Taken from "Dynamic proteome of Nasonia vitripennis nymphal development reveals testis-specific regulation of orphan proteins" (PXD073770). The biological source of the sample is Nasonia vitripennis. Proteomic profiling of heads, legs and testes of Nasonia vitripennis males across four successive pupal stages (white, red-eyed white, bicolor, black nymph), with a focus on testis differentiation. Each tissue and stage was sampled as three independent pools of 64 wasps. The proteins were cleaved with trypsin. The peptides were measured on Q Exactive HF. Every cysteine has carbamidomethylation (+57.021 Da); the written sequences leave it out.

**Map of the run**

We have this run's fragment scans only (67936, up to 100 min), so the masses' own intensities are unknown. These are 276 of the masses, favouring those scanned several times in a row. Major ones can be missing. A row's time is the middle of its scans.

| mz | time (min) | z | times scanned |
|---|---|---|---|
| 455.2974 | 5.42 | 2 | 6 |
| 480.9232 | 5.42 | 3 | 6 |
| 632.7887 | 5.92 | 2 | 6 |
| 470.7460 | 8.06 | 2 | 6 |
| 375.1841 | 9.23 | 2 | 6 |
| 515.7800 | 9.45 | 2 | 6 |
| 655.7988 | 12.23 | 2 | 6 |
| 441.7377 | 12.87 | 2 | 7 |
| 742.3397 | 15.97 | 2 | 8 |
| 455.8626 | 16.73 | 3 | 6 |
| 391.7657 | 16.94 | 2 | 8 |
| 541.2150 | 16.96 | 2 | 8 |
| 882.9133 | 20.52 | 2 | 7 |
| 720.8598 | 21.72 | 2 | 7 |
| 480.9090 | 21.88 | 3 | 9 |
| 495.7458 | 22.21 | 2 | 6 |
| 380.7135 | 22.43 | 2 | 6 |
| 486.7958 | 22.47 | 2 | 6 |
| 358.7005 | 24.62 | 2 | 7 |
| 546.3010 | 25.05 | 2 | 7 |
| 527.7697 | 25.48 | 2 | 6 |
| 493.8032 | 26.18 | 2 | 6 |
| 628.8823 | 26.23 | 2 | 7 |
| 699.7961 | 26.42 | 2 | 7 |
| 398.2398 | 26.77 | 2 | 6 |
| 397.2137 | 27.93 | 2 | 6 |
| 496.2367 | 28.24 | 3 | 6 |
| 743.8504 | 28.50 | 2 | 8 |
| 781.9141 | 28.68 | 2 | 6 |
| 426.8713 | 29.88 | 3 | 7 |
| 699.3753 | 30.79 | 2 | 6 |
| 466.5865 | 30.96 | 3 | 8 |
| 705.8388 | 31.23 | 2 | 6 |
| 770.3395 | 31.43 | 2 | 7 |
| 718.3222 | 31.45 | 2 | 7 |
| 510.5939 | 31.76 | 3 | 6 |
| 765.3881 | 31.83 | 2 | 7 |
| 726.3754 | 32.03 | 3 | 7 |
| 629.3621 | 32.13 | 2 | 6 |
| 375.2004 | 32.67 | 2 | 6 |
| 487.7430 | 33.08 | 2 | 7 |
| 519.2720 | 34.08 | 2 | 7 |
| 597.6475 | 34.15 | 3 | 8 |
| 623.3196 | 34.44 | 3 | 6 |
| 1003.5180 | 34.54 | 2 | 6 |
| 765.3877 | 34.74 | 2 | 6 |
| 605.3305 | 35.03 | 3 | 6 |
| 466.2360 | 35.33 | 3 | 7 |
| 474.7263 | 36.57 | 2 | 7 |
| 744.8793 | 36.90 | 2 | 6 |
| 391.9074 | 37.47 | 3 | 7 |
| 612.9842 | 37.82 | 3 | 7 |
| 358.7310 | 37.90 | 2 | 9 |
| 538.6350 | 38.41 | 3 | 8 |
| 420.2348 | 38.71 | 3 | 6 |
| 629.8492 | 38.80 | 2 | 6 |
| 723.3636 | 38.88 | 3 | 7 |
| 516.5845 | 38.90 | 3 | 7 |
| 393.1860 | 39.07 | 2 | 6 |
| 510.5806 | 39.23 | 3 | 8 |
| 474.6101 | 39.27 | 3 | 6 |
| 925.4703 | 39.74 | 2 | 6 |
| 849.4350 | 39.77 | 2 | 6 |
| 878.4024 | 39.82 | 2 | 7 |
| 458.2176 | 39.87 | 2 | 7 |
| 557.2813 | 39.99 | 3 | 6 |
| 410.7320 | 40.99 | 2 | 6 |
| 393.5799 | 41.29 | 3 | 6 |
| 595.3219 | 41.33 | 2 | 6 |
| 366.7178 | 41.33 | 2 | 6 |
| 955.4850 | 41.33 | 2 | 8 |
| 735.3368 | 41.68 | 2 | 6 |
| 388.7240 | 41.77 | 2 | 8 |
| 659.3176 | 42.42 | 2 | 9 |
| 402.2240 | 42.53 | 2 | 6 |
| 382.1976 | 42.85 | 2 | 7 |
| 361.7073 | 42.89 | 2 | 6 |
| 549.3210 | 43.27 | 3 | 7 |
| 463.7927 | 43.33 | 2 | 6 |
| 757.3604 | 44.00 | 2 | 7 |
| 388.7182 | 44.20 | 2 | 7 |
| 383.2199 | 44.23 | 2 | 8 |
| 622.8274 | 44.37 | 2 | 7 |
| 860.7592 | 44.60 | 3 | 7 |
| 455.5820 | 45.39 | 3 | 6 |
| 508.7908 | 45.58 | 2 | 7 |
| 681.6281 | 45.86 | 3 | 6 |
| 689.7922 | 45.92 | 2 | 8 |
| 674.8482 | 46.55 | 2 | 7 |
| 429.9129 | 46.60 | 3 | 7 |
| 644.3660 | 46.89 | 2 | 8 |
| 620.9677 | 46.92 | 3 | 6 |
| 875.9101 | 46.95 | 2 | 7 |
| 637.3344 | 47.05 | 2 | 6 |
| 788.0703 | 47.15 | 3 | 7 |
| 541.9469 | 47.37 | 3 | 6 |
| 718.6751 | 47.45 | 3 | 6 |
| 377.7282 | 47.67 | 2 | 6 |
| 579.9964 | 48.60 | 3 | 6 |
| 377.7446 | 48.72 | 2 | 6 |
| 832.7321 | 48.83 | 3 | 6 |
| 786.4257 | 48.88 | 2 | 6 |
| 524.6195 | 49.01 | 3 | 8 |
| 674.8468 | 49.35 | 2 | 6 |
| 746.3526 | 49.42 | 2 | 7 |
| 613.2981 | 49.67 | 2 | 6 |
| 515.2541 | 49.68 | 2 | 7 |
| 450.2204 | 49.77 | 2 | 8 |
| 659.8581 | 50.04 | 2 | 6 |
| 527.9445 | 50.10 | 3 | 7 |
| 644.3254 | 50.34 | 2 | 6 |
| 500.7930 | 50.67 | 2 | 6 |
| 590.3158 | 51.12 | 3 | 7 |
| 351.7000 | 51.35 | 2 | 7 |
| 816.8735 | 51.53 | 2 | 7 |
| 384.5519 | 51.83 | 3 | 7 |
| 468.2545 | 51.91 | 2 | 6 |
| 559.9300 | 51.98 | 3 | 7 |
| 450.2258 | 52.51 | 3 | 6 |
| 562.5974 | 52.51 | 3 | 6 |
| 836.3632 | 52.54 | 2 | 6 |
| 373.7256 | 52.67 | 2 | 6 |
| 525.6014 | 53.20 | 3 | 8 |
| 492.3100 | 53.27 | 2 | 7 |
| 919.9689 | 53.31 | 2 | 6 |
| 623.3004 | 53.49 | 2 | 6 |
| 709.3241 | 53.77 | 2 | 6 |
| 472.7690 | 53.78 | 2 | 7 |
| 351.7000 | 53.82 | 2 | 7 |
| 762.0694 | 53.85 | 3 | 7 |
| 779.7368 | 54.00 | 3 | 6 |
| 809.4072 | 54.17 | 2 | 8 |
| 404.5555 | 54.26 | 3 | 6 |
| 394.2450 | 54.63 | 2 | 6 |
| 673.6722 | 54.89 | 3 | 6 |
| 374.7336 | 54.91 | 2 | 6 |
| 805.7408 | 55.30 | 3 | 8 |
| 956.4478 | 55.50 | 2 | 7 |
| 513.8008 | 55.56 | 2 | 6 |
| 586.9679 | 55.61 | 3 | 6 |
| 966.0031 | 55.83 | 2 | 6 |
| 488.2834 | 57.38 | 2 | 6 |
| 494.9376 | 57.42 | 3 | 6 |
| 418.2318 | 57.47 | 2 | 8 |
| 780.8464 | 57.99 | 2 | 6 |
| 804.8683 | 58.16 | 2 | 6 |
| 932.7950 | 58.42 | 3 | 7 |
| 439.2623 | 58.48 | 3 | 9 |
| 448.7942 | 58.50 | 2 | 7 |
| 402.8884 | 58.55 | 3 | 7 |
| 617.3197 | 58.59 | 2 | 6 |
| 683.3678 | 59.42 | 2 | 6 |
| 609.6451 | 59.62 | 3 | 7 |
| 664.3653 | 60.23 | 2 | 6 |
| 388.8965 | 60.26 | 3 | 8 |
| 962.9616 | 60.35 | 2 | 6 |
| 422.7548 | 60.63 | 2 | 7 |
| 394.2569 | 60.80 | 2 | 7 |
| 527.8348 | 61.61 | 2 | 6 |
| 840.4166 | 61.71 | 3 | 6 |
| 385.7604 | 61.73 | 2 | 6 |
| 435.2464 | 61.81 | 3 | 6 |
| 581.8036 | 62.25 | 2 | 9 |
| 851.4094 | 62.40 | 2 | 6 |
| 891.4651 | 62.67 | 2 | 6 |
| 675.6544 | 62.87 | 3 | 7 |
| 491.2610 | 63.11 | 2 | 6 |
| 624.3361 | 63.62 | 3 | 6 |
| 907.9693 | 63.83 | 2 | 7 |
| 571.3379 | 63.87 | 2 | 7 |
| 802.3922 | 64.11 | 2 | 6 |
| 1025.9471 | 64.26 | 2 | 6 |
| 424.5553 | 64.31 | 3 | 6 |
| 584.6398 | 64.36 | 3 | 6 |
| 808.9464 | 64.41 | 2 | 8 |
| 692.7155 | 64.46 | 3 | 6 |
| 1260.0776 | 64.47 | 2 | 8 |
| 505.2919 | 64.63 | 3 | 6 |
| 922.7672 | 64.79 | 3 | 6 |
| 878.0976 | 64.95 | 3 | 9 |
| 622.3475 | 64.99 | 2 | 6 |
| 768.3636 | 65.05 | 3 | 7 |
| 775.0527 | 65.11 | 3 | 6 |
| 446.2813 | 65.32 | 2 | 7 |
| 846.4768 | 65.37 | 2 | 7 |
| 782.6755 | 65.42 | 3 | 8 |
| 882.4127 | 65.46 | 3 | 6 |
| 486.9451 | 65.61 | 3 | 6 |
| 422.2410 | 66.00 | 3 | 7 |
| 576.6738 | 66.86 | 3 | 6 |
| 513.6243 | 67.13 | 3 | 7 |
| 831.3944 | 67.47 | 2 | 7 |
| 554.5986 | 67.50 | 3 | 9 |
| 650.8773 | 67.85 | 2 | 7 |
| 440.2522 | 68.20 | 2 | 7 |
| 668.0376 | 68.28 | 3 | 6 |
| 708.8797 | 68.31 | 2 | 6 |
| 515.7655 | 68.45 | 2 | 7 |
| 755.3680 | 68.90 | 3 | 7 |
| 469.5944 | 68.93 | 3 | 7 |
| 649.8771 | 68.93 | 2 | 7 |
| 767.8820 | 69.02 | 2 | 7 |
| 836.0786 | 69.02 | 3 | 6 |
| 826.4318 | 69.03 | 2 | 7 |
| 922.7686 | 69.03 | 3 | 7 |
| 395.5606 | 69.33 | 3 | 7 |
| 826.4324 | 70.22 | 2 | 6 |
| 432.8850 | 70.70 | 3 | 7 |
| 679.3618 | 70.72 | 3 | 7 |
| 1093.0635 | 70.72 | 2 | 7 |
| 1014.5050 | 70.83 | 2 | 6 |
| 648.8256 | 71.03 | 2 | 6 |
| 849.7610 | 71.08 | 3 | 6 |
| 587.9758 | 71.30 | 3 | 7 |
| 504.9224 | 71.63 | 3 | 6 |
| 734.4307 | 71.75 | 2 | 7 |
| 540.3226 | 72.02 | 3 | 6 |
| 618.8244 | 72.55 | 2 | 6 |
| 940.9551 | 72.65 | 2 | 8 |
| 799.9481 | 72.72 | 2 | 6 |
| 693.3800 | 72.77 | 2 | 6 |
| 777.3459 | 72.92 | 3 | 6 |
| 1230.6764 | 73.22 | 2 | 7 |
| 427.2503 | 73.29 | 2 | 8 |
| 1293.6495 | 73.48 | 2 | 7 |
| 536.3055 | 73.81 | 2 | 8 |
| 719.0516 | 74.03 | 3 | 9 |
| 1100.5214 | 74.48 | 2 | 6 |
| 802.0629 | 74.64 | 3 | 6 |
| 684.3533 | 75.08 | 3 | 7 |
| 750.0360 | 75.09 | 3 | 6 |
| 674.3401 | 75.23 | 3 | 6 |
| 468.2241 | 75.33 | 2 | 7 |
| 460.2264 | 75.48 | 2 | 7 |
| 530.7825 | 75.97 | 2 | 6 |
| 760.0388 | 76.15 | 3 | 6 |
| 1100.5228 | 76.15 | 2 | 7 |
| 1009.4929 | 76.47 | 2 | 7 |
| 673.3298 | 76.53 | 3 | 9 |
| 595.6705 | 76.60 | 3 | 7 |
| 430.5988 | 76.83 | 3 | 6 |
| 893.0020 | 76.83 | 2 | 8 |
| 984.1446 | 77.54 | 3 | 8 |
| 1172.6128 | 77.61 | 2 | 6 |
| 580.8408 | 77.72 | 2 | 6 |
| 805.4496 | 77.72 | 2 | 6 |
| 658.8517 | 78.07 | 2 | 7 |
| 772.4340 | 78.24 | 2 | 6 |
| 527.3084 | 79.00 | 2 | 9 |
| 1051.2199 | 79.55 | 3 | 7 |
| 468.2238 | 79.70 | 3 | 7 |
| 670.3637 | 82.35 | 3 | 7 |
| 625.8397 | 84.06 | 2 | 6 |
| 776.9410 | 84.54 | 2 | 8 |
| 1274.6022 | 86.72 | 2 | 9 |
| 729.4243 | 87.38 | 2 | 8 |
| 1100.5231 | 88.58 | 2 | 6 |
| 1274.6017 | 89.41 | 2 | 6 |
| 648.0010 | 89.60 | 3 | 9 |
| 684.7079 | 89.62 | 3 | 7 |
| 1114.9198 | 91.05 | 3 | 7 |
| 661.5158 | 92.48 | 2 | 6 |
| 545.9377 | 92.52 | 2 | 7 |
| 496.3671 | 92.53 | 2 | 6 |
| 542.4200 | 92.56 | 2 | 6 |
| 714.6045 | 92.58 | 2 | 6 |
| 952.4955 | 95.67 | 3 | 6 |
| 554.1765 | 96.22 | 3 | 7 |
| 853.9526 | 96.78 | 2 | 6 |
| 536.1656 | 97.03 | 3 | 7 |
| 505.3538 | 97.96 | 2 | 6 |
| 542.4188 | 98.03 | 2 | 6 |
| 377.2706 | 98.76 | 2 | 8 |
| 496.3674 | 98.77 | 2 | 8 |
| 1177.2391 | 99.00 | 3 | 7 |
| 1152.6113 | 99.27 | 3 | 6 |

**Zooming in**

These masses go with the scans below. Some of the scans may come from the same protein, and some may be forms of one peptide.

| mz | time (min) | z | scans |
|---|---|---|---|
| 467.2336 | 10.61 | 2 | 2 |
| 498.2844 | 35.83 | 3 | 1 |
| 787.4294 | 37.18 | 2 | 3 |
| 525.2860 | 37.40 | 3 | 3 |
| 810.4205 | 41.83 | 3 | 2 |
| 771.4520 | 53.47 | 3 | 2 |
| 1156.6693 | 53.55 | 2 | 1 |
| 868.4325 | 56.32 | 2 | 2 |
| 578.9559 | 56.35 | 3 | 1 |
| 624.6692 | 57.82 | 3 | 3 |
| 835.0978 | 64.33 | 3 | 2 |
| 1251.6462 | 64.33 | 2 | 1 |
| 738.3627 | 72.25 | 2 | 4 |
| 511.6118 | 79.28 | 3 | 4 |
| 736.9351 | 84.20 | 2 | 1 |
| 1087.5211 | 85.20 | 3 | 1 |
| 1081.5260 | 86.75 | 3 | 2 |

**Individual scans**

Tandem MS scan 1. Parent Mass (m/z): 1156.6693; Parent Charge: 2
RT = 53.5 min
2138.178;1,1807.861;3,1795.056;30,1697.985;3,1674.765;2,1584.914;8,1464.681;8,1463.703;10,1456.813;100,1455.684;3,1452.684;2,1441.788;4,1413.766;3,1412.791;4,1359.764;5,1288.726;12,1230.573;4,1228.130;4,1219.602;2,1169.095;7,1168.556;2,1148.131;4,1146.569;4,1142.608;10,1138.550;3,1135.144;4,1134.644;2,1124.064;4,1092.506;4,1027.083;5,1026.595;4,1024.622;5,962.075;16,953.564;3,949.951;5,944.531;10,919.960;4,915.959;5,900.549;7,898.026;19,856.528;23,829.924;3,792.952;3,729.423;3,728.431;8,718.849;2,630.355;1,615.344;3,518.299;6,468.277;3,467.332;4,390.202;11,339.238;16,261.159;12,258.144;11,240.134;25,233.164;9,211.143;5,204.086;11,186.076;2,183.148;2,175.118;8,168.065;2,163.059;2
Peak annotations: 175.118 is y1; 183.148 is PL-CO internal; 211.143 is PL internal; 233.164 is a2; 240.134 is EK-H2O internal; 258.144 is EK internal; 261.159 is b2; 339.238 is KPL internal; 390.202 is b3; 467.332 is KPLK internal; 468.277 is IEKP internal; 518.299 is b4; 615.344 is b5; 728.431 is b6; 792.952 is y14²⁺; 856.528 is b7; 898.026 is y16²⁺; 900.549 is y8; 962.075 is y17²⁺; 1024.622 is b9; 1026.595 is y18²⁺; 1288.726 is y11; 1359.764 is y12; 1412.791 is b12; 1456.813 is y13; 1584.914 is y14; 1697.985 is y15; 1795.056 is y16
Hits:
1) FIEKPLKPAPYQPVTTTIIR, probability 0.99
From: non-specific serine/threonine protein kinase (A0A7M7T6N7)

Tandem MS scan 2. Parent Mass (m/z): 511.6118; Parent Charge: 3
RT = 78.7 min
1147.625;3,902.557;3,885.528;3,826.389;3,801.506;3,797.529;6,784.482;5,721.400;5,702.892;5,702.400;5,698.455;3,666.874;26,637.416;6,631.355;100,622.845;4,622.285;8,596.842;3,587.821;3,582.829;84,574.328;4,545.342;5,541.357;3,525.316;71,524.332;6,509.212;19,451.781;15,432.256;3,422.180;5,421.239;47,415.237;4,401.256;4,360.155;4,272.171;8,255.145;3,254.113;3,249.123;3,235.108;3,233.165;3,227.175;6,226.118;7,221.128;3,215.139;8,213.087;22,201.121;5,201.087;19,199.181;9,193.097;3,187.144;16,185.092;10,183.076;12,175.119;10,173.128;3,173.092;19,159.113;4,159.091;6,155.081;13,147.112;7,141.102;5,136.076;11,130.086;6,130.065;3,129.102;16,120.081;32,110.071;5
Peak annotations: 120.081 is immonium F; 173.092 is a2; 175.119 is y1; 183.076 is b2-H2O; 185.092 is PD-CO internal; 199.181 is LL-CO internal; 201.087 is b2; 213.087 is PD internal; 221.128 is FT-CO internal; 227.175 is LL internal; 249.123 is FT internal; 254.113 is b3-H2O; 255.145 is y2-NH3; 272.171 is y2; 360.155 is PDF internal; 401.256 is y6²⁺; 421.239 is y10³⁺; 451.781 is y7²⁺; 524.332 is y4-NH3; 525.316 is y8²⁺; 541.357 is y4; 582.829 is y9²⁺; 622.845 is y10-NH3²⁺; 631.355 is y10²⁺; 637.416 is y5-NH3; 666.874 is y11²⁺; 784.482 is y6-NH3; 801.506 is y6; 885.528 is y7-NH3; 902.557 is y7; 1147.625 is y9-NH3
Hits:
1) EAAPDFTFLLRPR, probability 0.99
From: non-specific serine/threonine protein kinase (A0A7M7T6N7)

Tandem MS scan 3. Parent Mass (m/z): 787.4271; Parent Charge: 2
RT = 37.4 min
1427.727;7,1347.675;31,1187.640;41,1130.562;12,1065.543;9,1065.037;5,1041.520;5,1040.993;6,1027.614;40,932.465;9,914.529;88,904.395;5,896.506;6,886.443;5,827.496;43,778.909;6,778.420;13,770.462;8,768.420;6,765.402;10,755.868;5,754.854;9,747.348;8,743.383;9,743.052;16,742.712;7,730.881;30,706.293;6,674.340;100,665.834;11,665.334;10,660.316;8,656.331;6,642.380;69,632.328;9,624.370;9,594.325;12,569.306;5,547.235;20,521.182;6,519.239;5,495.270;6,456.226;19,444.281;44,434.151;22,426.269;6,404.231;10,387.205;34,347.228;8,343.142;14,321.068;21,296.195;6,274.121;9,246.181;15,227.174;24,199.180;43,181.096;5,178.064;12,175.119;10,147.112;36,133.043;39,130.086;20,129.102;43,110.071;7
Peak annotations: 129.102 is y1-H2O; 130.086 is y1-NH3; 133.043 is immonium C(cam); 147.112 is y1; 199.180 is a2; 227.174 is b2; 246.181 is y2; 274.121 is LC internal; 321.068 is CC internal; 347.228 is y3; 387.205 is b3; 426.269 is y4-H2O; 434.151 is LCC internal; 444.281 is y4; 519.239 is a4; 521.182 is CCLS internal; 547.235 is b4; 594.325 is y11²⁺; 624.370 is y6-H2O; 632.328 is a5; 642.380 is y6; 660.316 is b5; 665.334 is y12-H2O²⁺; 665.834 is y12-H2O²⁺ M+1; 674.340 is y12²⁺; 730.881 is y13²⁺; 747.348 is b6; 778.420 is prec-H2O²⁺; 778.909 is prec-NH3²⁺; 827.496 is y8; 914.529 is y9; 932.465 is b8; 1027.614 is y10; 1130.562 is b10; 1187.640 is y11; 1347.675 is y12; 1427.727 is b13
Hits:
1) LLCCLSGKPTPTVK, probability 0.99
From: non-specific serine/threonine protein kinase (A0A7M7T6N7)

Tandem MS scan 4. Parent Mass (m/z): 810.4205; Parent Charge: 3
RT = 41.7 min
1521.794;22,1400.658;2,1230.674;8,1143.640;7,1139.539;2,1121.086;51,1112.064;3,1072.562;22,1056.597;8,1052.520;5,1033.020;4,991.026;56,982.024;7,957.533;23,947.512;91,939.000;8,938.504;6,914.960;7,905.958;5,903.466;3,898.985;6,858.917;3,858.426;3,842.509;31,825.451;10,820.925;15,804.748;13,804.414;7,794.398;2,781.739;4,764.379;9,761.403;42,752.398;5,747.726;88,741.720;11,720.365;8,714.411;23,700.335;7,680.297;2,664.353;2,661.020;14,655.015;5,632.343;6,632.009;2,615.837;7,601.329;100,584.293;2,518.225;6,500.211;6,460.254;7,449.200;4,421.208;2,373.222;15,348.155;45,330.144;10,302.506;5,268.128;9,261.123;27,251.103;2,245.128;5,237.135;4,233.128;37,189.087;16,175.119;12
Peak annotations: 175.119 is y1; 189.087 is b2; 233.128 is PY-CO internal; 245.128 is PF internal; 251.103 is YS internal; 261.123 is PY internal; 268.128 is b3-H2O; 330.144 is PYS-H2O internal; 348.155 is PYS internal; 373.222 is PFK internal; 421.208 is a4; 449.200 is b4; 460.254 is SPFK internal; 518.225 is b5-H2O; 601.329 is y5; 615.837 is y11²⁺; 664.353 is PFKPGH internal; 714.411 is y6; 747.726 is y20³⁺; 752.398 is y14-H2O²⁺; 761.403 is y14²⁺; 804.414 is prec-H2O³⁺; 804.748 is prec-NH3³⁺; 825.451 is y15²⁺; 842.509 is y7; 858.426 is b16²⁺; 898.985 is y16²⁺; 905.958 is b17-H2O²⁺; 914.960 is b17²⁺; 938.504 is y17-H2O²⁺; 939.000 is y17-NH3²⁺; 947.512 is y17²⁺; 957.533 is y8; 982.024 is y18-H2O²⁺; 991.026 is y18²⁺; 1056.597 is y9; 1072.562 is y19²⁺; 1121.086 is y20²⁺; 1143.640 is y10; 1230.674 is y11; 1521.794 is y14
Hits:
1) STPYSPFKPGHSSVDKIPISER, probability 0.99
From: non-specific serine/threonine protein kinase (A0A7M7T6N7)

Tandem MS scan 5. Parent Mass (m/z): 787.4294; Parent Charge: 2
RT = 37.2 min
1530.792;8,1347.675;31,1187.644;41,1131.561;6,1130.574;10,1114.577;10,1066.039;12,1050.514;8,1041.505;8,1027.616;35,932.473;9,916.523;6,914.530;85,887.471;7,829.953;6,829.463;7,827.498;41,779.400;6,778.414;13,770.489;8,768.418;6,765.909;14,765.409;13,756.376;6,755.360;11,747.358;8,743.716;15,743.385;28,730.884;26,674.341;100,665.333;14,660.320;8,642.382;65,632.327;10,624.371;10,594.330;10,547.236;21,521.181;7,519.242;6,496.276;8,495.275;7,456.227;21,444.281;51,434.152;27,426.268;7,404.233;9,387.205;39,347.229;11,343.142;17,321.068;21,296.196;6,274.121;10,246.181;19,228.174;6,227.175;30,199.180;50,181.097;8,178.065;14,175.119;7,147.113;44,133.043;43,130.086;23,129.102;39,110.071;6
Same precursor as scan 3 and at about the same time. The peaks in common include that scan's y8, y9, y10, y11, y11²⁺, y12, y12²⁺ and y13²⁺.
Peak annotations: 129.102 is y1-H2O; 130.086 is y1-NH3; 133.043 is immonium C(cam); 147.113 is y1; 199.180 is a2; 227.175 is b2; 246.181 is y2; 274.121 is LC internal; 321.068 is CC internal; 347.229 is y3; 387.205 is b3; 426.268 is y4-H2O; 434.152 is LCC internal; 444.281 is y4; 496.276 is PTPTV internal; 519.242 is a4; 521.181 is CCLS internal; 547.236 is b4; 594.330 is y11²⁺; 624.371 is y6-H2O; 632.327 is a5; 642.382 is y6; 660.320 is b5; 665.333 is y12-H2O²⁺; 674.341 is y12²⁺; 730.884 is y13²⁺; 747.358 is b6; 778.414 is prec-H2O²⁺; 827.498 is y8; 914.530 is y9; 932.473 is b8; 1027.616 is y10; 1130.574 is b10; 1187.644 is y11; 1347.675 is y12
Hits:
1) LLCCLSGKPTPTVK, probability 0.99
From: non-specific serine/threonine protein kinase (A0A7M7T6N7)

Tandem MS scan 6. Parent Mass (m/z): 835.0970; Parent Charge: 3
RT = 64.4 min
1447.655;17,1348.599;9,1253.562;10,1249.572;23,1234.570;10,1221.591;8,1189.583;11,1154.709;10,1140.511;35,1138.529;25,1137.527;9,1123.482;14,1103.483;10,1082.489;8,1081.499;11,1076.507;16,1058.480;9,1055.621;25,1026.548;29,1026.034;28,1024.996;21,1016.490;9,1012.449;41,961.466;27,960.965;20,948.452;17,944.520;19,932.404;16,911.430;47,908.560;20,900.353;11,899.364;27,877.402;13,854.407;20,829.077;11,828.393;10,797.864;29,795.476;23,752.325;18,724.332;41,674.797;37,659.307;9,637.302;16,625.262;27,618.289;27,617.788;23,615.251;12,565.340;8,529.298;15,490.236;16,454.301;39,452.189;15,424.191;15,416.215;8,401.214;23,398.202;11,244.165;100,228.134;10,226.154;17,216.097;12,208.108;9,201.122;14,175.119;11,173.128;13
Peak annotations: 226.154 is y2-H2O; 228.134 is LN internal; 244.165 is y2; 424.191 is a4; 452.189 is b4; 454.301 is y4; 565.340 is y5-NH3; 615.251 is b5; 625.262 is b10²⁺; 674.797 is b11²⁺; 724.332 is b12²⁺; 795.476 is y7; 797.864 is b13²⁺; 829.077 is prec-NH3³⁺; 854.407 is b14²⁺; 908.560 is y8; 911.430 is b15²⁺; 944.520 is y16²⁺; 960.965 is b16²⁺; 961.466 is b16²⁺ M+1; 1016.490 is b17-NH3²⁺; 1024.996 is b17²⁺; 1055.621 is y9; 1348.599 is b11; 1447.655 is b12
Hits:
1) AENHYGYREEVVFLNVQPLPK isolated at M+1, probability 0.99
From: non-specific serine/threonine protein kinase (A0A7M7T6N7)

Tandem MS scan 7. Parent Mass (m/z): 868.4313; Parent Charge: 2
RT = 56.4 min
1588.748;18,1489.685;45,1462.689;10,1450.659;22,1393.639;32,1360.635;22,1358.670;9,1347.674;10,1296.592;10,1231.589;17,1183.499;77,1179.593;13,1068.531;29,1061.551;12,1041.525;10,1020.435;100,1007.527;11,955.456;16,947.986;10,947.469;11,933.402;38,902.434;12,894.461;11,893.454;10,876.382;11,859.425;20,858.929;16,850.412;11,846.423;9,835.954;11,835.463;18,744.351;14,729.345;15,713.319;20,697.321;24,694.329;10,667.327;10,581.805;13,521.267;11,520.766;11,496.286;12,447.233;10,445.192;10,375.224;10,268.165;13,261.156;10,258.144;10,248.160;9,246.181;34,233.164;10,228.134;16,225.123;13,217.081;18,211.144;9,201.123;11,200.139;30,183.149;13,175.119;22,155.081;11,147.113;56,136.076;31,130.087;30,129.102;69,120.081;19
Peak annotations: 120.081 is immonium F; 129.102 is y1-H2O; 130.087 is y1-NH3; 136.076 is immonium Y; 147.113 is y1; 248.160 is y2; 447.233 is b7²⁺; 496.286 is b4; 520.766 is b8²⁺; 521.267 is b8²⁺ M+1; 667.327 is y10-H2O²⁺; 694.329 is y5; 893.454 is b7; 894.461 is b7 M+1
Hits:
1) REPLPYHFWMETK isolated at M+2, probability 0.70
2) something unlisted, probability 0.30
From: non-specific serine/threonine protein kinase (A0A7M7T6N7), if the peptide is right

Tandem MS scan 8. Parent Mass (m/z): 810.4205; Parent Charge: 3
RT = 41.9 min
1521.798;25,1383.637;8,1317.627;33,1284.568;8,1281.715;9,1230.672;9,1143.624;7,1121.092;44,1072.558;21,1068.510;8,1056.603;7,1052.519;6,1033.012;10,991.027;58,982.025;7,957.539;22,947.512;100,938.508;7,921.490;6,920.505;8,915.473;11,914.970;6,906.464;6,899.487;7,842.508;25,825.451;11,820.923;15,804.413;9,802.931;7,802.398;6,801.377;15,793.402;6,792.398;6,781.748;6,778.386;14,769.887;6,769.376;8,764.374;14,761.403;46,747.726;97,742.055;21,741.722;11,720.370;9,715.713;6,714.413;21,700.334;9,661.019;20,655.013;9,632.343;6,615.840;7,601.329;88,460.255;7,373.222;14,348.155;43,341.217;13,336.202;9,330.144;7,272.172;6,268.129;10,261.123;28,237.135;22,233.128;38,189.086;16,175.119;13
The same precursor as scan 4 and at about the same time. The peaks in common include scan 4's y14, y14²⁺, y15²⁺, y17²⁺, y18²⁺, y19²⁺, y20²⁺ and y20³⁺.
Peak annotations: 175.119 is y1; 189.086 is b2; 233.128 is PY-CO internal; 261.123 is PY internal; 268.129 is b3-H2O; 330.144 is PYS-H2O internal; 348.155 is PYS internal; 373.222 is PFK internal; 460.255 is SPFK internal; 601.329 is y5; 615.840 is y11²⁺; 714.413 is y6; 720.370 is PYSPFK internal; 747.726 is y20³⁺; 761.403 is y14²⁺; 804.413 is prec-H2O³⁺; 825.451 is y15²⁺; 842.508 is y7; 914.970 is b17²⁺; 915.473 is b17²⁺ M+1; 938.508 is y17-H2O²⁺; 947.512 is y17²⁺; 957.539 is y8; 982.025 is y18-H2O²⁺; 991.027 is y18²⁺; 1056.603 is y9; 1072.558 is y19²⁺; 1121.092 is y20²⁺; 1230.672 is y11; 1521.798 is y14
Hits:
1) STPYSPFKPGHSSVDKIPISER, probability 0.99
From: non-specific serine/threonine protein kinase (A0A7M7T6N7)

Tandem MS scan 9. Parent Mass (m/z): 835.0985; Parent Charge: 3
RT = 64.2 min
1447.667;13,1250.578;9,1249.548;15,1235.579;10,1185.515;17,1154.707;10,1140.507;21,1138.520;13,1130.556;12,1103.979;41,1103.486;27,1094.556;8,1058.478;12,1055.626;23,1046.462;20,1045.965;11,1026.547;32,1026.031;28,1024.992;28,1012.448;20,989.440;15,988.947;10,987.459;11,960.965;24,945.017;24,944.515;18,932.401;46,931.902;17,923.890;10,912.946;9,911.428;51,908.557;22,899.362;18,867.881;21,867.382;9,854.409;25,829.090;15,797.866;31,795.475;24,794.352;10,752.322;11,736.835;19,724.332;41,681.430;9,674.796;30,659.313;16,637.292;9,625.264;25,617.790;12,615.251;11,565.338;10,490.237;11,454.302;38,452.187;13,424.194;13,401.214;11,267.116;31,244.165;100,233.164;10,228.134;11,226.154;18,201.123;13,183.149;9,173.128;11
Peak annotations: 226.154 is y2-H2O; 228.134 is LN internal; 244.165 is y2; 424.194 is a4; 452.187 is b4; 454.302 is y4; 565.338 is y5-NH3; 615.251 is b5; 625.264 is b10²⁺; 674.796 is b11²⁺; 681.430 is y6; 724.332 is b12²⁺; 795.475 is y7; 797.866 is b13²⁺; 829.090 is prec-NH3³⁺; 854.409 is b14²⁺; 908.557 is y8; 911.428 is b15²⁺; 944.515 is y16²⁺; 945.017 is y16²⁺ M+1; 960.965 is b16²⁺; 1024.992 is b17²⁺; 1055.626 is y9; 1154.707 is y10; 1447.667 is b12
Hits:
1) AENHYGYREEVVFLNVQPLPK isolated at M+1, probability 0.99
From: non-specific serine/threonine protein kinase (A0A7M7T6N7)

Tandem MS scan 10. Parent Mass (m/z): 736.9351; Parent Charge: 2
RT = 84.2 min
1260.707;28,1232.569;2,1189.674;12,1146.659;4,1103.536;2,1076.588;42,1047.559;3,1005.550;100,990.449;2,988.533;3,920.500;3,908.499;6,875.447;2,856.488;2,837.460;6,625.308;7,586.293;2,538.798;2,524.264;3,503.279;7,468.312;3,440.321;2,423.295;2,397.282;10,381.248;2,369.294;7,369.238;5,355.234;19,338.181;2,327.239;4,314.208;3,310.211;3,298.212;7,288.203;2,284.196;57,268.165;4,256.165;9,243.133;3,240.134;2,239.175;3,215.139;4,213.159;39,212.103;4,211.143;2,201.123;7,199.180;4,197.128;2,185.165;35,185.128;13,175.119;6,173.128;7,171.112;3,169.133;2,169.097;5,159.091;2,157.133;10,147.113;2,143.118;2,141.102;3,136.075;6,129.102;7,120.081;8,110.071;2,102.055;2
Peak annotations: 136.075 is immonium Y; 141.102 is AP-CO internal; 143.118 is AV-CO internal; 157.133 is IA-CO internal; 159.091 is immonium W; 169.097 is AP internal; 171.112 is AV internal; 175.119 is y1; 185.128 is IA internal; 185.165 is a2; 197.128 is LT-H2O internal; 213.159 is b2; 215.139 is LT internal; 240.134 is APA internal; 256.165 is AIA internal; 268.165 is PAV internal; 284.196 is b3; 298.212 is IAI internal; 314.208 is VLT internal; 338.181 is y2; 381.248 is PAVL internal; 397.282 is b4; 503.279 is y8²⁺; 524.264 is y3; 538.798 is y9²⁺; 625.308 is y4; 837.460 is y6; 908.499 is y7; 1005.550 is y8; 1076.588 is y9; 1189.674 is y10; 1260.707 is y11
Hits:
1) VIAIAPAVLTWYR, probability 0.99
From: non-specific serine/threonine protein kinase (A0A7M7T6N7)

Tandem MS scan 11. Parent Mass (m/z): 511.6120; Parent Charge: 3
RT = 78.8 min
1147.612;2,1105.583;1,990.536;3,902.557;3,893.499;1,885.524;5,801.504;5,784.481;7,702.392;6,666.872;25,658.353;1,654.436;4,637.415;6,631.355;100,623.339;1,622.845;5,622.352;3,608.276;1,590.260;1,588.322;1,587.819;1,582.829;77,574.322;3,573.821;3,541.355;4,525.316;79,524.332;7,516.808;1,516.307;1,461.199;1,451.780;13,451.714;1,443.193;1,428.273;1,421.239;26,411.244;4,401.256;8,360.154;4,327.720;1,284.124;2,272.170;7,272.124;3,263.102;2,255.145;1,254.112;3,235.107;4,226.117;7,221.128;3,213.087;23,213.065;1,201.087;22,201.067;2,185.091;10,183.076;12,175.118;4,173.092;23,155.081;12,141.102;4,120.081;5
Same precursor as scan 2 and at about the same time. Recurring here: that scan's y6²⁺, y7, y7²⁺, y8²⁺, y9²⁺, y10²⁺, y10³⁺ and y11²⁺.
Peak annotations: 120.081 is immonium F; 173.092 is a2; 175.118 is y1; 183.076 is b2-H2O; 185.091 is PD-CO internal; 201.087 is b2; 213.087 is PD internal; 235.107 is DF-CO internal; 254.112 is b3-H2O; 255.145 is y2-NH3; 263.102 is DF internal; 272.124 is b3; 272.170 is y2; 284.124 is APD internal; 327.720 is y5²⁺; 360.154 is PDF internal; 401.256 is y6²⁺; 411.244 is y3-NH3; 421.239 is y10³⁺; 428.273 is y3; 451.780 is y7²⁺; 461.199 is PDFT internal; 516.307 is y8-H2O²⁺; 516.808 is y8-NH3²⁺; 524.332 is y4-NH3; 525.316 is y8²⁺; 541.355 is y4; 573.821 is y9-H2O²⁺; 574.322 is y9-NH3²⁺; 582.829 is y9²⁺; 622.352 is y10-H2O²⁺; 622.845 is y10-NH3²⁺; 631.355 is y10²⁺; 637.415 is y5-NH3; 654.436 is y5; 658.353 is y11-NH3²⁺; 666.872 is y11²⁺; 702.392 is y12²⁺; 784.481 is y6-NH3; 801.504 is y6; 885.524 is y7-NH3; 902.557 is y7; 1147.612 is y9-NH3
Hits:
1) EAAPDFTFLLRPR, probability 0.99
From: non-specific serine/threonine protein kinase (A0A7M7T6N7)

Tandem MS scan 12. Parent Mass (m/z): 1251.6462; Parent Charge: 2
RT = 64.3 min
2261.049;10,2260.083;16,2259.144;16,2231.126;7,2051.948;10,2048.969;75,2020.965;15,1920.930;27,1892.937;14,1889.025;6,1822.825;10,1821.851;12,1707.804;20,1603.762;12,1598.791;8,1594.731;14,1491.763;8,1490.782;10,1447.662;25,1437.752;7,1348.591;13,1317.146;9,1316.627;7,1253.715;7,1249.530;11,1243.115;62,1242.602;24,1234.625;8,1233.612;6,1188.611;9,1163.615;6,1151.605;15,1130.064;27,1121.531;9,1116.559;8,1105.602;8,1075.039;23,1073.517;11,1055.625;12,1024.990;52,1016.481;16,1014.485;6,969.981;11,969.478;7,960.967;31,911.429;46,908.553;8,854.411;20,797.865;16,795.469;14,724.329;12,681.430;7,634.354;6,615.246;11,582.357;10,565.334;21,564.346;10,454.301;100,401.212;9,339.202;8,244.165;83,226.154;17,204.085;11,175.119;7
Peak annotations: 226.154 is y2-H2O; 244.165 is y2; 339.202 is QPL internal; 454.301 is y4; 565.334 is y5-NH3; 582.357 is y5; 615.246 is b5; 681.430 is y6; 724.329 is b12²⁺; 795.469 is y7; 797.865 is b13²⁺; 854.411 is b14²⁺; 908.553 is y8; 911.429 is b15²⁺; 960.967 is b16²⁺; 1016.481 is b17-NH3²⁺; 1024.990 is b17²⁺; 1055.625 is y9; 1073.517 is b18²⁺; 1121.531 is b19-NH3²⁺; 1130.064 is b19²⁺; 1151.605 is y19²⁺; 1243.115 is prec-NH3²⁺; 1249.530 is b10; 1348.591 is b11; 1447.662 is b12; 1594.731 is b13; 1707.804 is b14; 1821.851 is b15; 1920.930 is b16; 2048.969 is b17; 2231.126 is a19; 2259.144 is b19
Hits:
1) AENHYGYREEVVFLNVQPLPK, probability 0.99
From: non-specific serine/threonine protein kinase (A0A7M7T6N7)

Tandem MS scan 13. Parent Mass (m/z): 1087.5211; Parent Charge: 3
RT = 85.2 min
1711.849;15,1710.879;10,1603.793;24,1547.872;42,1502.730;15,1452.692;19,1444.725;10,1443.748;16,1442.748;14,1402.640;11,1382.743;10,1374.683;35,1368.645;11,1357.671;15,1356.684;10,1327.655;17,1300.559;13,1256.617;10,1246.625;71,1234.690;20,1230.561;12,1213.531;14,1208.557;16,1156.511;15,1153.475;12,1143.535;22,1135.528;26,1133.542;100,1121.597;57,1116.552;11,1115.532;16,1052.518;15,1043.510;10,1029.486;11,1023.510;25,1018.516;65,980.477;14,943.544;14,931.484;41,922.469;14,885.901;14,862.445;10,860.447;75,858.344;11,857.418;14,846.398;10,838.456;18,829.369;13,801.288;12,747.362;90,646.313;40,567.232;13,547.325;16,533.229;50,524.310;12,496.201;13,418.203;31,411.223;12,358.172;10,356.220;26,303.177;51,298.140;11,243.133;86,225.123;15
Peak annotations: 225.123 is b2-H2O; 243.133 is b2; 303.177 is y3; 356.220 is b3; 358.172 is TQQ internal; 418.203 is y4; 496.201 is PAPDD internal; 524.310 is b5; 533.229 is y5; 646.313 is y6; 747.362 is y7; 860.447 is y8; 931.484 is y9; 1018.516 is y10; 1023.510 is y19²⁺; 1043.510 is y20-NH3²⁺; 1115.532 is y11-H2O; 1133.542 is y11; 1156.511 is b11; 1213.531 is b12; 1246.625 is y12; 1356.684 is y13-H2O; 1374.683 is y13; 1502.730 is y14; 1603.793 is y15
Hits:
1) ELIPAPDDASM[+15.9949]GPPTFTQQLDSALTIDDGAR isolated at M+2, probability 0.98
From: non-specific serine/threonine protein kinase (A0A7M7T6N7)

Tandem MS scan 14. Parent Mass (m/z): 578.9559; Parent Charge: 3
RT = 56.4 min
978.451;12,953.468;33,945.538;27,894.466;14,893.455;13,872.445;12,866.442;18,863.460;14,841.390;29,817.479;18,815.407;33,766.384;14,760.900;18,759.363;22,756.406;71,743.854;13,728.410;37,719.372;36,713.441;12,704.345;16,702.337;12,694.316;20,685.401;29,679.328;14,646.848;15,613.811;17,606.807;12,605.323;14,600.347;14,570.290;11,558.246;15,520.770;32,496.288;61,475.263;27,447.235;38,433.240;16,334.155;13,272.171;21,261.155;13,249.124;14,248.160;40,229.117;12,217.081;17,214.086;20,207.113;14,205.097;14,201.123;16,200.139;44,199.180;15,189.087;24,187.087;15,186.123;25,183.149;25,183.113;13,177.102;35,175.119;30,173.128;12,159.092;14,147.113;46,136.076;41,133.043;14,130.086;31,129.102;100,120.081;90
Peak annotations: 120.081 is immonium F; 129.102 is y1-H2O; 130.086 is y1-NH3; 136.076 is immonium Y; 147.113 is y1; 159.092 is immonium W; 248.160 is y2; 447.235 is b7²⁺; 496.288 is b4; 520.770 is b8²⁺; 613.811 is b9²⁺; 679.328 is b10²⁺; 728.410 is a6; 743.854 is b11²⁺; 756.406 is b6; 841.390 is y6; 893.455 is b7; 894.466 is b7 M+1; 978.451 is y7
Hits:
1) REPLPYHFWMETK isolated at M+1, probability 0.99
From: non-specific serine/threonine protein kinase (A0A7M7T6N7)

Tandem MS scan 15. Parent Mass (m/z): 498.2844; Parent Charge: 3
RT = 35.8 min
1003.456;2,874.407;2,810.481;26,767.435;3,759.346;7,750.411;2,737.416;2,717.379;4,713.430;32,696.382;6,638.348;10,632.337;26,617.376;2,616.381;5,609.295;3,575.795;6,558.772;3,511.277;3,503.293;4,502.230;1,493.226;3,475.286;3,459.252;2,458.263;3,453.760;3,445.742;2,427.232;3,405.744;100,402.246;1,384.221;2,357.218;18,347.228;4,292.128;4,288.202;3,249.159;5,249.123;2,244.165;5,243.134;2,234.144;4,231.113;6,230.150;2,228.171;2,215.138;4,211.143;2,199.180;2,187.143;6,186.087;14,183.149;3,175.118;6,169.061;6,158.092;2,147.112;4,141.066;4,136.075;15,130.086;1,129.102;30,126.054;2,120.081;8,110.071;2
Peak annotations: 136.075 is immonium Y; 158.092 is y1-NH3; 175.118 is y1; 211.143 is b2-NH3; 228.171 is b2; 288.202 is y2; 453.760 is y7²⁺; 511.277 is y8²⁺; 575.795 is y9²⁺; 632.337 is y10²⁺; 696.382 is y11²⁺; 750.411 is y6
Hits:
1) VKLEDRGEYIIR isolated at M+2, probability 0.99
From: non-specific serine/threonine protein kinase (A0A7M7T6N7)

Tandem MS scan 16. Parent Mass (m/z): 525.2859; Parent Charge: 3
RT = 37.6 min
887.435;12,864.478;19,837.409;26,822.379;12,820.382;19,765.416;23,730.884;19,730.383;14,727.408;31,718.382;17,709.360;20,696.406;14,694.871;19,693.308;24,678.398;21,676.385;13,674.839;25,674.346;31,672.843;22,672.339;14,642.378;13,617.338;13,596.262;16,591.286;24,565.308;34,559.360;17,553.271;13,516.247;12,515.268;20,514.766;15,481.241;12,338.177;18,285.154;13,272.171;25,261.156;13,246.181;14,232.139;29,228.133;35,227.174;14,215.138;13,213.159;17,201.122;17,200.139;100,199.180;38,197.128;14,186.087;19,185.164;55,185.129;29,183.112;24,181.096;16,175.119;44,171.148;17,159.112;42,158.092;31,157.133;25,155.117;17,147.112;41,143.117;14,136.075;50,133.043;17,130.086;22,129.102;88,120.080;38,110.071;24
The same neutral mass as scan 3, in a different charge state and at about the same time. Recurring here: that scan's b2, y1, y2, y6, y12²⁺ and y13²⁺.
Peak annotations: 129.102 is y1-H2O; 130.086 is y1-NH3; 133.043 is immonium C(cam); 147.112 is y1; 199.180 is a2; 227.174 is b2; 246.181 is y2; 515.268 is b9²⁺; 642.378 is y6; 674.346 is y12²⁺; 730.884 is y13²⁺
Hits:
1) LLCCLSGKPTPTVK, probability 0.90
From: non-specific serine/threonine protein kinase (A0A7M7T6N7)

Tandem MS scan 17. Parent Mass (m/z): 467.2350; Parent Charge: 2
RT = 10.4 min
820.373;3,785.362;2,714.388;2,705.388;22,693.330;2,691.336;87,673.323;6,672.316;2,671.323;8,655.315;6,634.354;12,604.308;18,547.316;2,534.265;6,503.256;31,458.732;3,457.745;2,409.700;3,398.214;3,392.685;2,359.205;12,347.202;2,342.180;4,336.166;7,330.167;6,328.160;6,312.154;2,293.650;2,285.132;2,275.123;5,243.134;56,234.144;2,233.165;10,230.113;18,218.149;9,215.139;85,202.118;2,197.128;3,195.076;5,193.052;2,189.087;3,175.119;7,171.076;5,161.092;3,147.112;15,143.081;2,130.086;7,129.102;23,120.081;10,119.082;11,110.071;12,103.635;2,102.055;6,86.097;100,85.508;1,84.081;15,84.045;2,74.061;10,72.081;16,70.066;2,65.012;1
Peak annotations: 70.066 is immonium P; 74.061 is immonium T; 84.045 is immonium E-H2O; 86.097 is immonium L/I; 102.055 is immonium E; 161.092 is ST-CO internal; 171.076 is ST-H2O internal; 175.119 is y1; 189.087 is ST internal; 215.139 is a2; 243.134 is b2; 293.650 is y6-H2O²⁺; 312.154 is b3-H2O; 330.167 is b3; 342.180 is y3-NH3; 359.205 is y3; 503.256 is y5; 604.308 is y6; 672.316 is b7; 673.323 is y7-H2O; 691.336 is y7; 820.373 is y8
Hits:
1) LESTGSPSR, probability 0.99
From: non-specific serine/threonine protein kinase (A0A7M7T6N7)

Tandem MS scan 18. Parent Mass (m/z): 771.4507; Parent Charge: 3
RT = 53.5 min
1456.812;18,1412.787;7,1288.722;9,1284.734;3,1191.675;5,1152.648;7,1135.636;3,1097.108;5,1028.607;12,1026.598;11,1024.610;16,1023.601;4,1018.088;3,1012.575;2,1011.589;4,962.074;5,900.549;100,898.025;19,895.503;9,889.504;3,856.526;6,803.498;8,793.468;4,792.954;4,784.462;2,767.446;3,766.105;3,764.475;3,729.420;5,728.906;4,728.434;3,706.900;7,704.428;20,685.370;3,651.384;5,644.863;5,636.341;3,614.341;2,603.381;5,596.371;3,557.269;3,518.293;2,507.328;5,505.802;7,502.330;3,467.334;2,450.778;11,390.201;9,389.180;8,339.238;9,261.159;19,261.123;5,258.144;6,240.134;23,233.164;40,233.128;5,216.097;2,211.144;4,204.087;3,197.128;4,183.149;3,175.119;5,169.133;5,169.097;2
The same neutral mass as scan 1, at another charge and at about the same time. Recurring here: scan 1's y1, y8, y11, y13, y14²⁺, y16²⁺, y17²⁺ and y18²⁺.
Peak annotations: 169.097 is PA internal; 169.133 is PV-CO internal; 175.119 is y1; 183.149 is PL-CO internal; 197.128 is PV internal; 211.144 is PL internal; 233.128 is PY-CO internal; 233.164 is a2; 240.134 is EK-H2O internal; 258.144 is EK internal; 261.123 is PY internal; 261.159 is b2; 339.238 is KPL internal; 389.180 is PYQ internal; 390.201 is b3; 450.778 is y8²⁺; 467.334 is KPLK internal; 502.330 is y4; 505.802 is y9-H2O²⁺; 507.328 is PLKPA internal; 518.293 is b4; 557.269 is PAPYQ internal; 603.381 is y5; 644.863 is y11²⁺; 704.428 is y6; 706.900 is b12²⁺; 728.434 is b6; 728.906 is y13²⁺; 792.954 is y14²⁺; 803.498 is y7; 856.526 is b7; 889.504 is y16-NH3²⁺; 898.025 is y16²⁺; 900.549 is y8; 962.074 is y17²⁺; 1011.589 is y9-NH3; 1018.088 is y18-NH3²⁺; 1024.610 is b9; 1026.598 is y18²⁺; 1028.607 is y9; 1191.675 is y10; 1284.734 is b11; 1288.722 is y11; 1412.787 is b12; 1456.812 is y13
Hits:
1) FIEKPLKPAPYQPVTTTIIR, probability 0.99
From: non-specific serine/threonine protein kinase (A0A7M7T6N7)

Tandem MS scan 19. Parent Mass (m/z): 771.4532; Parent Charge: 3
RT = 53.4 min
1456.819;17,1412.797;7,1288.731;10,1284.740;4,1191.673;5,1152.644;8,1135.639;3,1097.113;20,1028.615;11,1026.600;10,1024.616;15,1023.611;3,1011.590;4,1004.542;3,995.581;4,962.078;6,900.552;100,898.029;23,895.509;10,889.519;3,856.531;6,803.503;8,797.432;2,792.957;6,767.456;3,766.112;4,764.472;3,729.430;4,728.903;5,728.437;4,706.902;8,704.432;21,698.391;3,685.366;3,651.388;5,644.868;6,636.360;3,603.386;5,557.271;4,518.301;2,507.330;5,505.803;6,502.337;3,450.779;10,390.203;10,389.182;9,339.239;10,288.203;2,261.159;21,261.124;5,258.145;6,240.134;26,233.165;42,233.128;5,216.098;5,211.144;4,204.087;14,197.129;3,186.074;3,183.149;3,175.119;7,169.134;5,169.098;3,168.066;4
Same precursor as scan 18 and at about the same time. The peaks in common include scan 18's y10, y11, y11²⁺, y13, y14²⁺, y16²⁺, y17²⁺ and y18²⁺.
Peak annotations: 169.098 is PA internal; 169.134 is PV-CO internal; 175.119 is y1; 183.149 is PL-CO internal; 197.129 is PV internal; 211.144 is PL internal; 233.128 is PY-CO internal; 233.165 is a2; 240.134 is EK-H2O internal; 258.145 is EK internal; 261.124 is PY internal; 261.159 is b2; 288.203 is y2; 339.239 is KPL internal; 389.182 is PYQ internal; 390.203 is b3; 450.779 is y8²⁺; 502.337 is y4; 505.803 is y9-H2O²⁺; 507.330 is PLKPA internal; 518.301 is b4; 557.271 is PAPYQ internal; 603.386 is y5; 636.360 is y11-NH3²⁺; 644.868 is y11²⁺; 698.391 is b12-NH3²⁺; 704.432 is y6; 706.902 is b12²⁺; 728.437 is b6; 792.957 is y14²⁺; 803.503 is y7; 856.531 is b7; 889.519 is y16-NH3²⁺; 898.029 is y16²⁺; 900.552 is y8; 962.078 is y17²⁺; 1011.590 is y9-NH3; 1024.616 is b9; 1026.600 is y18²⁺; 1028.615 is y9; 1191.673 is y10; 1284.740 is b11; 1288.731 is y11; 1412.797 is b12; 1456.819 is y13
Hits:
1) FIEKPLKPAPYQPVTTTIIR, probability 0.99
From: non-specific serine/threonine protein kinase (A0A7M7T6N7)

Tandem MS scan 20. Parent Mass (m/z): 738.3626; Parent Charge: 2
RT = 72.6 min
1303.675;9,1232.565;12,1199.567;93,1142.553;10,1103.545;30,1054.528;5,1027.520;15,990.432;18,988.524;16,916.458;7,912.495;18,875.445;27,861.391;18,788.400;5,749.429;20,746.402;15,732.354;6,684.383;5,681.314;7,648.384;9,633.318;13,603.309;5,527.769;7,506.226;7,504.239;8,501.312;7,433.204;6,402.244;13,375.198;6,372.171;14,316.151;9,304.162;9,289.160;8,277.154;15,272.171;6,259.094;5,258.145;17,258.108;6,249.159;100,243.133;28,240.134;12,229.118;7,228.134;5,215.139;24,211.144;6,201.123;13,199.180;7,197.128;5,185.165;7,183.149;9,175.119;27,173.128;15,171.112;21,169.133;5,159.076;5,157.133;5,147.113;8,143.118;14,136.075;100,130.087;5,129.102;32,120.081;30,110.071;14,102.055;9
Peak annotations: 120.081 is immonium F; 136.075 is immonium Y; 143.118 is IG-CO internal; 171.112 is IG internal; 175.119 is y1; 228.134 is IN internal; 249.159 is a2; 277.154 is b2; 289.160 is y2; 402.244 is y3; 501.312 is y4; 648.384 is y5; 749.429 is y6; 912.495 is y7; 1027.520 is y8; 1142.553 is y9; 1199.567 is y10
Hits:
1) YIGDDYTFVINR, probability 0.99
From: non-specific serine/threonine protein kinase (A0A7M7T6N7)
Likely also present: IEELEEEVEAER/2 at m/z 737.85, with 243.133 is b2; 304.162 is y2; 375.198 is y3; 504.239 is y4; 603.309 is y5; 732.354 is y6; 861.391 is y7; 990.432 is y8; 1232.565 is y10

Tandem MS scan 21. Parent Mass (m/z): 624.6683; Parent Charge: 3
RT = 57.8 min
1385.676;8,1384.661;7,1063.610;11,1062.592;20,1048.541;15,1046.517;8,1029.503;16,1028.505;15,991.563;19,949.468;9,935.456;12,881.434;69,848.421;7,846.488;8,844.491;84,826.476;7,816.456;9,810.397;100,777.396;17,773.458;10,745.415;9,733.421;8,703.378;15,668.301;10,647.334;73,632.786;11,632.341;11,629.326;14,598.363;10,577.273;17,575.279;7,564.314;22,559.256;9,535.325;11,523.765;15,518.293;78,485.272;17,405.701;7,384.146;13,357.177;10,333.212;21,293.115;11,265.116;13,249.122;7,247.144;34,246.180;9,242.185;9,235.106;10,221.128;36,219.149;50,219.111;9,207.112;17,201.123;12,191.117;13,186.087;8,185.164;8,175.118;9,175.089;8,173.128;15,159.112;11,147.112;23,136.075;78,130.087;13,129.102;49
Peak annotations: 129.102 is y1-H2O; 130.087 is y1-NH3; 136.075 is immonium Y; 147.112 is y1; 186.087 is GQ internal; 191.117 is AF-CO internal; 207.112 is AY-CO internal; 219.111 is AF internal; 219.149 is a2; 235.106 is AY internal; 242.185 is IK internal; 246.180 is y2; 247.144 is b2; 333.212 is y3; 357.177 is PTSA internal; 405.701 is y7²⁺; 518.293 is y5; 575.279 is PTSAFA internal; 629.326 is y6-H2O; 647.334 is y6; 773.458 is b7; 810.397 is y7; 826.476 is b8-H2O; 844.491 is b8; 881.434 is y8; 991.563 is b9; 1028.505 is y9; 1029.503 is y9 M+1; 1062.592 is b10; 1384.661 is y13; 1385.676 is y13 M+1
Hits:
1) FVIKPTSAFAYEGQSVK, probability 0.99
From: non-specific serine/threonine protein kinase (A0A7M7T6N7)

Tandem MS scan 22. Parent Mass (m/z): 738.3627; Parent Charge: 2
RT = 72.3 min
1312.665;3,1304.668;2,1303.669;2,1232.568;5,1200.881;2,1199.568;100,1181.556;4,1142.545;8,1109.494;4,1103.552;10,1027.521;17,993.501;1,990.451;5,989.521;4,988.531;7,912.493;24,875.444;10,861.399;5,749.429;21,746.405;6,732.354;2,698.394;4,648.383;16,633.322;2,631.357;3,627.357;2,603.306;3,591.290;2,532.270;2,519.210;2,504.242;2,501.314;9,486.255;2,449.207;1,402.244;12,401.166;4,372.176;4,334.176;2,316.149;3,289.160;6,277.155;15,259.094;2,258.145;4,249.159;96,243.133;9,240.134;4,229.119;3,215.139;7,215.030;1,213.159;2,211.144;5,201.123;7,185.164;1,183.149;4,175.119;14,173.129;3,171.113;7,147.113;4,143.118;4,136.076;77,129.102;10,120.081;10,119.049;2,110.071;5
The same precursor as scan 20 and at about the same time. Recurring here: scan 20's y3, y4, y5, y6, y7, y8, y9 and y10.
Peak annotations: 120.081 is immonium F; 136.076 is immonium Y; 143.118 is IG-CO internal; 171.113 is IG internal; 175.119 is y1; 185.164 is VI-CO internal; 213.159 is VI internal; 249.159 is a2; 277.155 is b2; 289.160 is y2; 334.176 is b3; 401.166 is IGDD internal; 402.244 is y3; 449.207 is b4; 501.314 is y4; 631.357 is y5-NH3; 648.383 is y5; 749.429 is y6; 912.493 is y7; 1027.521 is y8; 1142.545 is y9; 1181.556 is y10-H2O; 1199.568 is y10
Hits:
1) YIGDDYTFVINR, probability 0.99
From: non-specific serine/threonine protein kinase (A0A7M7T6N7)
Likely also present: IEELEEEVEAER/2 at m/z 737.85, with 243.133 is b2; 372.176 is b3; 504.242 is y4; 603.306 is y5; 732.354 is y6; 861.399 is y7; 1232.568 is y10

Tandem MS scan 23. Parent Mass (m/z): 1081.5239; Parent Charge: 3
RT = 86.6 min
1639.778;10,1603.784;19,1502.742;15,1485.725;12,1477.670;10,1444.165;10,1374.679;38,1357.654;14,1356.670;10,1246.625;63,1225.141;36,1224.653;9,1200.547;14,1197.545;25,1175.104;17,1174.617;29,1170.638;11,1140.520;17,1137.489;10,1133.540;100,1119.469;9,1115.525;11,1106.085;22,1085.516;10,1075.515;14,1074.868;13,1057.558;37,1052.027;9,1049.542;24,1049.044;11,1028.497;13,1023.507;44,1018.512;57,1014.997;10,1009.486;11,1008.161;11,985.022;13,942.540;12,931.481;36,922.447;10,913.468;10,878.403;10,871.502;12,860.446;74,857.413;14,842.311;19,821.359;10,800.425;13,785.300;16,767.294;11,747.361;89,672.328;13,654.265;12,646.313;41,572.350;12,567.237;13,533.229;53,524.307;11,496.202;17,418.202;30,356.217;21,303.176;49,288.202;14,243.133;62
Peak annotations: 243.133 is b2; 303.176 is y3; 356.217 is b3; 418.202 is y4; 496.202 is PAPDD internal; 524.307 is b5; 533.229 is y5; 567.237 is PAPDDA internal; 646.313 is y6; 672.328 is PPTFTQ internal; 747.361 is y7; 860.446 is y8; 913.468 is y9-H2O; 922.447 is b9; 931.481 is y9; 1009.486 is b10; 1014.997 is y19-NH3²⁺; 1018.512 is y10; 1023.507 is y19²⁺; 1052.027 is y20²⁺; 1075.515 is prec-H2O³⁺; 1115.525 is y11-H2O; 1133.540 is y11; 1140.520 is b11; 1197.545 is b12; 1246.625 is y12; 1356.670 is y13-H2O; 1357.654 is y13-NH3; 1374.679 is y13; 1444.165 is y28²⁺; 1485.725 is y14-NH3; 1502.742 is y14; 1603.784 is y15
Hits:
1) ELIPAPDDASMGPPTFTQQLDSALTIDDGAR, probability 0.98
From: non-specific serine/threonine protein kinase (A0A7M7T6N7)
Likely also present: DVEKAEFAFSIYDADGSNNIDAADLGNLLR/3 at m/z 1081.85, with 288.202 is y2; 572.350 is y5; 871.502 is y8; 942.540 is y9; 1057.558 is y10; 1170.638 is y11

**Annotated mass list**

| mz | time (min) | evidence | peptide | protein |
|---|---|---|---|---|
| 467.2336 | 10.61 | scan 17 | LESTGSPSR | non-specific serine/threonine protein kinase (A0A7M7T6N7) |
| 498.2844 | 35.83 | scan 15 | VKLEDRGEYIIR isolated at M+2 | non-specific serine/threonine protein kinase (A0A7M7T6N7) |
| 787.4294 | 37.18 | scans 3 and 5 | LLCCLSGKPTPTVK | non-specific serine/threonine protein kinase (A0A7M7T6N7) |
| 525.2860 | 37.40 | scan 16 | LLCCLSGKPTPTVK | non-specific serine/threonine protein kinase (A0A7M7T6N7) |
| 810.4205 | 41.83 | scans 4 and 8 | STPYSPFKPGHSSVDKIPISER | non-specific serine/threonine protein kinase (A0A7M7T6N7) |
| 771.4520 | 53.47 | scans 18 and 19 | FIEKPLKPAPYQPVTTTIIR | non-specific serine/threonine protein kinase (A0A7M7T6N7) |
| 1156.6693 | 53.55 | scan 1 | FIEKPLKPAPYQPVTTTIIR | non-specific serine/threonine protein kinase (A0A7M7T6N7) |
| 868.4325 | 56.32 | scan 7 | REPLPYHFWMETK isolated at M+2 (uncertain) | non-specific serine/threonine protein kinase (A0A7M7T6N7), if the peptide is right |
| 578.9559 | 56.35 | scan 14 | REPLPYHFWMETK isolated at M+1 | non-specific serine/threonine protein kinase (A0A7M7T6N7) |
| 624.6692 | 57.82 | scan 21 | FVIKPTSAFAYEGQSVK | non-specific serine/threonine protein kinase (A0A7M7T6N7) |
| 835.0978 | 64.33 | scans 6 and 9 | AENHYGYREEVVFLNVQPLPK isolated at M+1 | non-specific serine/threonine protein kinase (A0A7M7T6N7) |
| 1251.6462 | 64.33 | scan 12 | AENHYGYREEVVFLNVQPLPK | non-specific serine/threonine protein kinase (A0A7M7T6N7) |
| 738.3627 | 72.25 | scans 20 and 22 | YIGDDYTFVINR | non-specific serine/threonine protein kinase (A0A7M7T6N7) |
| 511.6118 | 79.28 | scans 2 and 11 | EAAPDFTFLLRPR | non-specific serine/threonine protein kinase (A0A7M7T6N7) |
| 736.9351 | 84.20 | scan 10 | VIAIAPAVLTWYR | non-specific serine/threonine protein kinase (A0A7M7T6N7) |
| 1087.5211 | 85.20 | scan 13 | ELIPAPDDASM[+15.9949]GPPTFTQQLDSALTIDDGAR isolated at M+2 | non-specific serine/threonine protein kinase (A0A7M7T6N7) |
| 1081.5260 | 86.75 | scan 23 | ELIPAPDDASMGPPTFTQQLDSALTIDDGAR | non-specific serine/threonine protein kinase (A0A7M7T6N7) |

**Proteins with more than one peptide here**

- Scans 1, 2, 3, 4, 5, 6, 8, 9, 10, 11, 12, 13, 14, 15, 16, 17, 18, 19, 20, 21, 22 and 23: 12 peptides of non-specific serine/threonine protein kinase (A0A7M7T6N7). These scans cover residues 8781-8797, 8802-8814, 8829-8873, 8889-8914, 8924-8937, 9017-9058, 9119-9127 and 9134-9164 of its 9453 residues. Scan 7 may belong here too.